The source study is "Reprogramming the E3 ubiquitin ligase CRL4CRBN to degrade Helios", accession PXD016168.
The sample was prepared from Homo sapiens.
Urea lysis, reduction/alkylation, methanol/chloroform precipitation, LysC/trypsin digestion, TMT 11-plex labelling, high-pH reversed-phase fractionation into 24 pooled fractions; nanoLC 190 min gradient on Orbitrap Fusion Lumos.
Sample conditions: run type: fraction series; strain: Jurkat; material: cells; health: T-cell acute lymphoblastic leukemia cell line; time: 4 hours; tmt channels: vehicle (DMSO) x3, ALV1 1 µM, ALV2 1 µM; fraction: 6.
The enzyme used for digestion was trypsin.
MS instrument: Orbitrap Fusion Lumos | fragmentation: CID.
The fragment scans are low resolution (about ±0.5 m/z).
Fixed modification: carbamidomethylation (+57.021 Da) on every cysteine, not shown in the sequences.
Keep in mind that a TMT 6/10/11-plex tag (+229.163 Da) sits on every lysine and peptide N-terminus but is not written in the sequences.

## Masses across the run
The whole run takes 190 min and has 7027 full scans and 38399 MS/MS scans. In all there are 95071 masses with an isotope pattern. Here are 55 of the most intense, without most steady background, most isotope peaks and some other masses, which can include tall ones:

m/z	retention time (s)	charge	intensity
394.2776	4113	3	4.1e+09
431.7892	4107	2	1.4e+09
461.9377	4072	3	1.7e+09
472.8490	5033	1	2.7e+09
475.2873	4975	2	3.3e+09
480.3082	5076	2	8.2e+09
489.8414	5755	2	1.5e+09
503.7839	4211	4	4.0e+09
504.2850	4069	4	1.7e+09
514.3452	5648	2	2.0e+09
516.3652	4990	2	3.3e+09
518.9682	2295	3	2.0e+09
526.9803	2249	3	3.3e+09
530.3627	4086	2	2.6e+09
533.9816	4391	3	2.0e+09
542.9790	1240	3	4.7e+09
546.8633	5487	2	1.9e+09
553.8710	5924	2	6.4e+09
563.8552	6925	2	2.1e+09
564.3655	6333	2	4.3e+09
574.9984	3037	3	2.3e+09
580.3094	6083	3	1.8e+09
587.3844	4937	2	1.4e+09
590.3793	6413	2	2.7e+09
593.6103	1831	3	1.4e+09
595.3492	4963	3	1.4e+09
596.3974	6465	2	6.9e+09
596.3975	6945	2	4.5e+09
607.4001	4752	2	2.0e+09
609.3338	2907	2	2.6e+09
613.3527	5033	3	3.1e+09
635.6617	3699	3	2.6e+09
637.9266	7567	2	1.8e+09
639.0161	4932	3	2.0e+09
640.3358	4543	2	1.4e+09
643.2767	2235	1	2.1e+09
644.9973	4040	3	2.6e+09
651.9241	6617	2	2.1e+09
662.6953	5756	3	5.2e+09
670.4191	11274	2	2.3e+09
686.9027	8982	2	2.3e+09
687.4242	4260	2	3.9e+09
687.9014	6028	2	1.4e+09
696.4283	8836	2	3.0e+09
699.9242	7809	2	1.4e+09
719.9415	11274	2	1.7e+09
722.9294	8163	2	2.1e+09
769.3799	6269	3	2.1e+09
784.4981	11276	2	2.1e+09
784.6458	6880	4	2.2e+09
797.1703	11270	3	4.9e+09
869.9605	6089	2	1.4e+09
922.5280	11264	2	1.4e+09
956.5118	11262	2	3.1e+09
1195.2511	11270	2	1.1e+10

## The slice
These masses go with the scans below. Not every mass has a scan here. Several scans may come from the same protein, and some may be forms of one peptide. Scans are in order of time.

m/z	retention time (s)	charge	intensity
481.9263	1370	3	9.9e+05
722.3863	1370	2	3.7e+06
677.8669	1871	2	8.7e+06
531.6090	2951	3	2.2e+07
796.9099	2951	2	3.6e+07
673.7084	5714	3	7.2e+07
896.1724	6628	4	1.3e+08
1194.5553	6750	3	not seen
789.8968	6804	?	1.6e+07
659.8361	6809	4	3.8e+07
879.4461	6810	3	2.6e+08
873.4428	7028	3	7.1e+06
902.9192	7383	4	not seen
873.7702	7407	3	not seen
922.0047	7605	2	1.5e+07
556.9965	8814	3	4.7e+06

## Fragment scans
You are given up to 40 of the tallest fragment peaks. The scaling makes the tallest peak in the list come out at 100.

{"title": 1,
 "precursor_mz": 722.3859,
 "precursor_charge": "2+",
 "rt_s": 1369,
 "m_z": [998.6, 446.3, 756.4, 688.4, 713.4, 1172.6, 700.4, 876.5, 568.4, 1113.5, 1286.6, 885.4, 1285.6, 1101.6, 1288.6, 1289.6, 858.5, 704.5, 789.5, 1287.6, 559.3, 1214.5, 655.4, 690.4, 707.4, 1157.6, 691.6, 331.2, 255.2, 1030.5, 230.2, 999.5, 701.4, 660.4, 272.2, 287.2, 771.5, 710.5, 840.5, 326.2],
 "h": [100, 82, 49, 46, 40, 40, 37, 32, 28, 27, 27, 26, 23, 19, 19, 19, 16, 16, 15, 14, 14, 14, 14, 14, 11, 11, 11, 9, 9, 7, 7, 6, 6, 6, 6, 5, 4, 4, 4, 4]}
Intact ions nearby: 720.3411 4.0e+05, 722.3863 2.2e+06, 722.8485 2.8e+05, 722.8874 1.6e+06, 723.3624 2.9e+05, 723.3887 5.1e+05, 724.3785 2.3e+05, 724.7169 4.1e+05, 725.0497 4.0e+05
Peak identities: 255.2 = y2-NH3; 272.2 = y2; 326.2 = y3-NH3; 331.2 = b1; 446.3 = b2; 559.3 = b3; 568.4 = y6; 655.4 = y7; 660.4 = a4; 688.4 = b4; 713.4 = precursor-H2O^2; 756.4 = y8; 771.5 = b5-H2O; 789.5 = b5; 858.5 = b6-H2O; 876.5 = b6; 885.4 = y9; 998.6 = y10; 999.5 = y10 M+1; 1030.5 = b8; 1101.6 = b9; 1113.5 = y11; 1172.6 = b10
Ranked matches:
#1 TDLETSPGAAPR	near certain, 99%

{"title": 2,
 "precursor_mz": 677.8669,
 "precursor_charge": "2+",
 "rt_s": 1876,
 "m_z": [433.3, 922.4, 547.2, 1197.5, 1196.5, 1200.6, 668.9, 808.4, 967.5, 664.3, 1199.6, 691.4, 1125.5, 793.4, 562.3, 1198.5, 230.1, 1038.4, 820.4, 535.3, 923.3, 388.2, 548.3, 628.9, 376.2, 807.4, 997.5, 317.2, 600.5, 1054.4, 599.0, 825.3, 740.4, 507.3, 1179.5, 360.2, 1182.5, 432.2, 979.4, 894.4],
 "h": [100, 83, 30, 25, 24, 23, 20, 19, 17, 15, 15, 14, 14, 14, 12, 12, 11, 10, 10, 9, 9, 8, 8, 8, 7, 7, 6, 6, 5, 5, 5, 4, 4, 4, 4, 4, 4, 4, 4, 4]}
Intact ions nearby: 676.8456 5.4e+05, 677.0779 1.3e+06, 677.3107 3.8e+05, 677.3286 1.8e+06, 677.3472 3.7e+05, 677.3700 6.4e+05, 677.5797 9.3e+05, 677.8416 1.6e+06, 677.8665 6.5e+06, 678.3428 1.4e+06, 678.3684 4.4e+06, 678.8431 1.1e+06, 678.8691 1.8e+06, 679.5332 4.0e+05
Peak identities: 317.2 = b1; 360.2 = a2; 376.2 = y1; 388.2 = b2; 433.3 = y2; 507.3 = a3; 535.3 = b3; 562.3 = y3; 664.3 = b4; 668.9 = precursor-H2O^2; 691.4 = y4; 793.4 = b5; 820.4 = y5; 894.4 = a6; 922.4 = b6; 923.3 = b6 M+1; 967.5 = y6; 979.4 = b7; 1038.4 = y7
Ranked matches:
#1 SAFEEEGK	near certain, 99%

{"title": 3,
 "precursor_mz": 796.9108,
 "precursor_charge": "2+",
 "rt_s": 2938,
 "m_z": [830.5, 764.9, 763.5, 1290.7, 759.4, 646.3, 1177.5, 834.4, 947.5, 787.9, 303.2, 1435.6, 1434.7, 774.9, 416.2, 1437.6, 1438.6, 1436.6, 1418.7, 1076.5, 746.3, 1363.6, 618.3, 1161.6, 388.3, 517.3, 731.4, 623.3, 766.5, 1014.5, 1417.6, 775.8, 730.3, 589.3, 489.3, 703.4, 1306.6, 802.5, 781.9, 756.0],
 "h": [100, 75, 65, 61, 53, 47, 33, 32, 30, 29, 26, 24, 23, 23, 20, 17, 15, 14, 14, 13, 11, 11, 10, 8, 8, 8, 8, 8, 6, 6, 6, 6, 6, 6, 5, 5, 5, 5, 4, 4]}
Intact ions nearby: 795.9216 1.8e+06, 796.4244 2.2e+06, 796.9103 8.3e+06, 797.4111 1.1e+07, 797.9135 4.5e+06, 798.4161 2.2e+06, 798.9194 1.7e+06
Peak identities: 303.2 = y2; 388.3 = a2; 416.2 = b2; 489.3 = a3; 517.3 = b3; 589.3 = y10^2; 618.3 = a4; 646.3 = b4; 731.4 = a5; 746.3 = y6-NH3; 759.4 = b5; 763.5 = y6; 787.9 = precursor-H2O^2; 802.5 = a6; 830.5 = b6; 834.4 = y7; 947.5 = y8; 1014.5 = b8; 1076.5 = y9; 1161.6 = b9; 1177.5 = y10; 1290.7 = b10; 1306.6 = y11; 1418.7 = b11
Ranked matches:
#1 GETELAPSFEQR	near certain, 99%

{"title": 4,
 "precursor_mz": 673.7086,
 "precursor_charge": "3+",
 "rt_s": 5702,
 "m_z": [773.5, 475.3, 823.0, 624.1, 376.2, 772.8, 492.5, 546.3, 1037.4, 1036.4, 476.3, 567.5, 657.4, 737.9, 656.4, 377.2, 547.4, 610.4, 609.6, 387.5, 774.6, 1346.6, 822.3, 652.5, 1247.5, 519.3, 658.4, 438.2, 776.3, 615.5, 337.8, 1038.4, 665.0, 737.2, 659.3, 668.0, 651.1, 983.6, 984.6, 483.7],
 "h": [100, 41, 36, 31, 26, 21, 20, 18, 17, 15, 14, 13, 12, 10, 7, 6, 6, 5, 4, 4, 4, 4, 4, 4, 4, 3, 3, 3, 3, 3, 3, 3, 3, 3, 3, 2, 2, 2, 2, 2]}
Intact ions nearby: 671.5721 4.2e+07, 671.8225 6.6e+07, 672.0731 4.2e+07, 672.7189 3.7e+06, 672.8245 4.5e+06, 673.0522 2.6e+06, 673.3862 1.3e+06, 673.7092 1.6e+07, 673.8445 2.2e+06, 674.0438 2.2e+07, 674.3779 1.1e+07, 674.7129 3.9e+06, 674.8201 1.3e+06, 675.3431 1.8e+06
Peak identities: 337.8 = y4^2; 376.2 = y1; 377.2 = y1 M+1; 387.5 = y5^2; 475.3 = y2; 476.3 = y2 M+1; 492.5 = y7^2; 546.3 = y3; 547.4 = y3 M+1; 567.5 = b8^2; 624.1 = b9^2; 651.1 = y10^2; 656.4 = y4-H2O; 657.4 = y4-NH3; 658.4 = y4-NH3 M+1; 772.8 = b12^2; 773.5 = y5; 774.6 = y5 M+1; 776.3 = b5; 822.3 = b13^2; 983.6 = y7; 1036.4 = b7
Ranked matches:
#1 SCNQGPYPLVQAVK	near certain, 99%

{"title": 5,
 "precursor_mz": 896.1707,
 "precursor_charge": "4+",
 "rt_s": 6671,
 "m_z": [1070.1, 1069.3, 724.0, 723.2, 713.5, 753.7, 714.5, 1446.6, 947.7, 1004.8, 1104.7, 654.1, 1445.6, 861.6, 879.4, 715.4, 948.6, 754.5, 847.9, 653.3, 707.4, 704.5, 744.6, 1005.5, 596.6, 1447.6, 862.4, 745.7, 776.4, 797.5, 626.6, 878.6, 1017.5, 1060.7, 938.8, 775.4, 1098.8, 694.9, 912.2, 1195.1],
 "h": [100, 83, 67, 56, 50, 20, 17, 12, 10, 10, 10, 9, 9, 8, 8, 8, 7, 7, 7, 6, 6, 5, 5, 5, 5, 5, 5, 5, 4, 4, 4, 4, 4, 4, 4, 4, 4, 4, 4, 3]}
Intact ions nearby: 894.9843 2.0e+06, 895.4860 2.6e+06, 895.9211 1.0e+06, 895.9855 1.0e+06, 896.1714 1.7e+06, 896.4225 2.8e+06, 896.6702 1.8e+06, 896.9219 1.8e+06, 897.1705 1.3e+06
Peak identities: 653.3 = b9^2; 707.4 = y6; 723.2 = y13^2; 753.7 = b11^2; 879.4 = y8; 912.2 = b14^2; 947.7 = b15^2; 1004.8 = b16^2; 1069.3 = b17^2; 1445.6 = y13
Ranked matches:
#1 RDNSDFDLLTVSETANEPPQDEGN(+0.98)SFNSPR	toss-up, 45%
#2 RDNSDFDLLTVSETANEPPQDEGNSFNSPR isolated at M+1	long shot, 15%
#3 RDNSDFDLLTVSETANEPPQDEGNSFN(+0.98)SPR	long shot, 10%
#4 RDN(+0.98)SDFDLLTVSETANEPPQDEGNSFNSPR	long shot, 5%
#5 something unlisted	long shot, 25%

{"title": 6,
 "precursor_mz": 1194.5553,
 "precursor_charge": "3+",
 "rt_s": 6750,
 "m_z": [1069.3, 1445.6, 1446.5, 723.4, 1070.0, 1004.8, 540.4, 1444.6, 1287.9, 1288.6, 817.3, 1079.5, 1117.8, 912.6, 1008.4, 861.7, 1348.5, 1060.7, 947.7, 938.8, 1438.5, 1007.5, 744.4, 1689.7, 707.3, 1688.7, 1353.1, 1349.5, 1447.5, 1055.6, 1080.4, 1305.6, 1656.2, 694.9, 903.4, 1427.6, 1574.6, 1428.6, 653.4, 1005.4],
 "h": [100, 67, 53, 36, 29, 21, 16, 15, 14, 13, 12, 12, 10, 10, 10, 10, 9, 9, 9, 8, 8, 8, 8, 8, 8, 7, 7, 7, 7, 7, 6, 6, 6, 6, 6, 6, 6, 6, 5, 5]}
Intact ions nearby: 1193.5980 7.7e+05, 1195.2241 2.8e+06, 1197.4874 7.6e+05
Peak identities: 540.4 = b7^2; 653.4 = b9^2; 707.3 = y6; 723.4 = y13^2; 744.4 = b11-H2O^2; 817.3 = b5; 861.7 = b13^2; 938.8 = b15-H2O^2 or b15-NH3^2; 947.7 = b15^2; 1004.8 = b16^2; 1008.4 = y9; 1069.3 = b17^2; 1079.5 = b7; 1080.4 = b7 M+1; 1117.8 = b18^2; 1287.9 = b21^2; 1305.6 = b9; 1348.5 = y12; 1349.5 = y12 M+1; 1427.6 = y13-H2O; 1438.5 = b24^2; 1445.6 = y13; 1446.5 = y13 M+1; 1574.6 = y14; 1656.2 = b28^2; 1688.7 = y15; 1689.7 = y15 M+1
Ranked matches:
#1 RDNSDFDLLTVSETANEPPQDEGN(+0.98)SFNSPR	likely, 65%
#2 RDNSDFDLLTVSETANEPPQ(+0.98)DEGNSFNSPR	long shot, 15%
#3 RDNSDFDLLTVSETANEPPQDEGNSFN(+0.98)SPR	long shot, 5%

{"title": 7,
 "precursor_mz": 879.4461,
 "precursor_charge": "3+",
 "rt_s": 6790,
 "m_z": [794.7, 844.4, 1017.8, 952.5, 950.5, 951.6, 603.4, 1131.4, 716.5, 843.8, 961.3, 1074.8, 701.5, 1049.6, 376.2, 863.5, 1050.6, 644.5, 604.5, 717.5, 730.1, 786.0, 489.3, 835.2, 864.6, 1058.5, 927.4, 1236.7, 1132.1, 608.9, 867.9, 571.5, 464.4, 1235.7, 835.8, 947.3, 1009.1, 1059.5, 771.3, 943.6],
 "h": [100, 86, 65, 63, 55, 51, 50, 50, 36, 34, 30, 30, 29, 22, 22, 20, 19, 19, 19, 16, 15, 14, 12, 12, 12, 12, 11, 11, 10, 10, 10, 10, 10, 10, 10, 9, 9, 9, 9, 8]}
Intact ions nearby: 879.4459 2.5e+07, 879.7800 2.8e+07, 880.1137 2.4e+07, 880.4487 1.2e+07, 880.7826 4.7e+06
Peak identities: 376.2 = y1; 464.4 = b6^2; 489.3 = y2; 603.4 = y3; 604.5 = y3 M+1; 608.9 = b9^2; 644.5 = b10^2; 701.5 = b11^2; 716.5 = y4; 717.5 = y4 M+1; 730.1 = b12^2; 771.3 = b4; 794.7 = b13^2; 843.8 = b14^2; 863.5 = y5; 864.6 = y5 M+1; 927.4 = b6; 950.5 = y6; 961.3 = b16^2; 1017.8 = b17^2; 1049.6 = y7; 1058.5 = b7; 1074.8 = b18^2; 1131.4 = b19^2; 1235.7 = y9
Ranked matches:
#1 CEHDGVMTGANGEVSFINIK	near certain, 99%

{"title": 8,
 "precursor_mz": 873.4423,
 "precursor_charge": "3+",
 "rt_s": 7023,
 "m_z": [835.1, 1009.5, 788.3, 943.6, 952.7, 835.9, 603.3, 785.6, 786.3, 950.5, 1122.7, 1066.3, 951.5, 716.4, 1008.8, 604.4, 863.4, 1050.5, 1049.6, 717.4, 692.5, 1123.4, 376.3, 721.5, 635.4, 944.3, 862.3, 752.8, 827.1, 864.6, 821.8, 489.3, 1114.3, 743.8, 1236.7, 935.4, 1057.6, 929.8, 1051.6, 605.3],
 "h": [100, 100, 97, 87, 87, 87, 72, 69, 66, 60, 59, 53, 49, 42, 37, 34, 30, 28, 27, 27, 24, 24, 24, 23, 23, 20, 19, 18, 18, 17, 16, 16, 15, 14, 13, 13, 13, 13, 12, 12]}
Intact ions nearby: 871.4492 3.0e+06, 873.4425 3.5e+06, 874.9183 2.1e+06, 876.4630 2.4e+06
Peak identities: 376.3 = y1; 489.3 = y2; 603.3 = y3; 604.4 = y3 M+1; 635.4 = b10^2; 692.5 = b11^2; 716.4 = y4; 743.8 = y19^3; 785.6 = b13^2; 835.1 = b14^2; 863.4 = y5; 864.6 = y5 M+1; 950.5 = y6; 1008.8 = b17^2; 1049.6 = y7; 1050.5 = y18^2; 1123.4 = b8-H2O
Ranked matches:
#1 CEHD(-18.01)GVMTGANGEVSFINIK	toss-up, 45%
#2 CEHDGVMT(-18.01)GANGEVSFINIK	long shot, 35%
#3 something unlisted	long shot, 20%

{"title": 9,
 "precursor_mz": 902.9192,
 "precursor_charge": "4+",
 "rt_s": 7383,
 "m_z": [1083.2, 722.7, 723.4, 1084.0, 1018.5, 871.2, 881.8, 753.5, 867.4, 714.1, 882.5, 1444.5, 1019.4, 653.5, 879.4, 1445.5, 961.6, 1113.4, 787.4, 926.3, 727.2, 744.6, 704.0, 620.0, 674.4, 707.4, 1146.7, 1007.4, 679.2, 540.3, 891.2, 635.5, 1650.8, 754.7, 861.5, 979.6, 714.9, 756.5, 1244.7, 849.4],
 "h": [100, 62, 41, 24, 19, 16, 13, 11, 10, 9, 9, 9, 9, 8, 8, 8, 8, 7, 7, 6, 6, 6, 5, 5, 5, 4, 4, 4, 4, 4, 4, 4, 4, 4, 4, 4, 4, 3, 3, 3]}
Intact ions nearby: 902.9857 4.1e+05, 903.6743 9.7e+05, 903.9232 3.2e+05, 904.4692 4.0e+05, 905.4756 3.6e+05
Peak identities: 540.3 = b7^2; 653.5 = b9^2; 704.0 = b10^2; 707.4 = y6; 722.7 = y13^2; 753.5 = b11^2; 787.4 = y14^2; 861.5 = y8-NH3; 871.2 = y16-H2O^2; 961.6 = b15^2; 1007.4 = y9; 1018.5 = b16^2; 1083.2 = b17^2; 1444.5 = y13; 1445.5 = y13 M+1
Ranked matches:
#1 RDNSDFDLLTVS(+27.99)ETANEPPQDEGNSFNSPR	long shot, 20%
#2 RDNSDFDLLTVSET(+27.99)ANEPPQDEGNSFNSPR	long shot, 15%
#3 something unlisted	likely, 65%

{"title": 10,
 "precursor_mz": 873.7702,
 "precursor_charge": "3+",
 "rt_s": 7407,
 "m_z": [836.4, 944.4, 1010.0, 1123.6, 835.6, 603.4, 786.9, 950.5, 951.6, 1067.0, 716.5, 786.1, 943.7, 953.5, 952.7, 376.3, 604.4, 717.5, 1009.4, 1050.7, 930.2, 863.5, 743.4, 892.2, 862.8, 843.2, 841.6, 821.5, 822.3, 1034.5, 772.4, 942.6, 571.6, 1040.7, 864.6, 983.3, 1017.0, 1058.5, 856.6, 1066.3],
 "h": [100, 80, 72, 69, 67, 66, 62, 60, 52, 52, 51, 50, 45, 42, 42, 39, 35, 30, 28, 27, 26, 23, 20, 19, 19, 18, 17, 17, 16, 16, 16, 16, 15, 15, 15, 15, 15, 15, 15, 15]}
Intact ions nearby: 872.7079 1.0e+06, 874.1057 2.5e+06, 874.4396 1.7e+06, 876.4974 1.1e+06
Peak identities: 376.3 = y1; 603.4 = y3; 604.4 = y3 M+1; 716.5 = y4; 717.5 = y4 M+1; 772.4 = y13-H2O^2; 786.1 = b13^2; 835.6 = b14^2; 863.5 = y5; 864.6 = y5 M+1; 950.5 = y6; 1009.4 = b17^2; 1058.5 = b7; 1066.3 = b18^2
Ranked matches:
#1 CEHDGVMTGAN(-17.03)GEVSFINIK	long shot, 30%
#2 something unlisted	likely, 70%

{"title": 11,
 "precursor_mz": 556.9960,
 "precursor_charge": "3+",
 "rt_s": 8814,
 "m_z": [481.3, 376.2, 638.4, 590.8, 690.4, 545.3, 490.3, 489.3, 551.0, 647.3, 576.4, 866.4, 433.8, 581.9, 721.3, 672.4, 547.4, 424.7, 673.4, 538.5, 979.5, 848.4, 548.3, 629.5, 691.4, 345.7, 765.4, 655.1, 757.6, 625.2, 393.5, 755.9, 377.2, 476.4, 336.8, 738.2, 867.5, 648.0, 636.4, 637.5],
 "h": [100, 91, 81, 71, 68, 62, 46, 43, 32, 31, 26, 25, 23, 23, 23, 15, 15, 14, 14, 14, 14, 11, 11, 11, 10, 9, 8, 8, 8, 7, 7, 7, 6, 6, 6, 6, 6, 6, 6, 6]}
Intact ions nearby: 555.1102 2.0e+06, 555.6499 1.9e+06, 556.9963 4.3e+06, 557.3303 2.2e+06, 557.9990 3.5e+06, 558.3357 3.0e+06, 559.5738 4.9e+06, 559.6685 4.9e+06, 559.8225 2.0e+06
Peak identities: 345.7 = y4^2; 376.2 = y1; 377.2 = y1 M+1; 424.7 = b5-H2O^2; 433.8 = b5^2; 481.3 = b6-H2O^2; 489.3 = y2; 490.3 = b6^2; 538.5 = b7-H2O^2; 547.4 = b7^2; 551.0 = precursor-H2O^3; 576.4 = y3; 581.9 = b8-H2O^2; 590.8 = b8^2; 638.4 = b9-H2O^2; 647.3 = b9^2; 655.1 = y9^2; 672.4 = y4-H2O; 690.4 = y4; 691.4 = y4 M+1; 765.4 = b4; 848.4 = b5-H2O; 866.4 = b5; 867.5 = b5 M+1; 979.5 = b6
Ranked matches:
#1 MLYQTINSLK	near certain, 99%

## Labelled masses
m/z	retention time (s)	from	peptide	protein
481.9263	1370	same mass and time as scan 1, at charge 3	TDLETSPGAAPR	CARMIL2
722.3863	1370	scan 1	TDLETSPGAAPR	CARMIL2
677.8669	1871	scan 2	SAFEEEGK	RAB3GAP1
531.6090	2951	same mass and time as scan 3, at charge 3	GETELAPSFEQR	CARMIL2
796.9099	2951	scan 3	GETELAPSFEQR	CARMIL2
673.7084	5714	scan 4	SCNQGPYPLVQAVK	CHI3L2
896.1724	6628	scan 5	RDNSDFDLLTVSETANEPPQDEGN(+0.98)SFNSPR (only a guess)	EIF3D, if the peptide is right
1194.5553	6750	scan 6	RDNSDFDLLTVSETANEPPQDEGN(+0.98)SFNSPR (site uncertain)	EIF3D
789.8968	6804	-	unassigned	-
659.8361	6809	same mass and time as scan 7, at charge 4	CEHDGVMTGANGEVSFINIK	EIF3D
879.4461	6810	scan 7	CEHDGVMTGANGEVSFINIK	EIF3D
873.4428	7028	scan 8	CEHD(-18.01)GVMTGANGEVSFINIK (only a guess)	EIF3D, if the peptide is right
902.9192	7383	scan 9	RDNSDFDLLTVS(+27.99)ETANEPPQDEGNSFNSPR (only a guess)	EIF3D, if the peptide is right
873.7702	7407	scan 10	CEHDGVMTGAN(-17.03)GEVSFINIK (only a guess)	EIF3D, if the peptide is right
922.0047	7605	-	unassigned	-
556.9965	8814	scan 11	MLYQTINSLK	CHI3L2

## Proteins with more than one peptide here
- Scans 1 and 3: 2 peptides of Capping protein, Arp2/3 and myosin-I linker protein 2 (CARMIL2, Q6F5E8). These scans cover residues 1115-1126 and 1201-1212 of its 1435 residues.
- Scans 4 and 11: 2 peptides of Chitinase-3-like protein 2 (CHI3L2, Q15782). These scans cover residues 80-89 and 371-384 of its 390 residues.
- Scans 6 and 7: 2 peptides of Eukaryotic translation initiation factor 3 subunit D (EIF3D, O15371). These scans cover residues 281-310 and 375-394 of its 548 residues. Scans 5, 8, 9 and 10 may belong here too.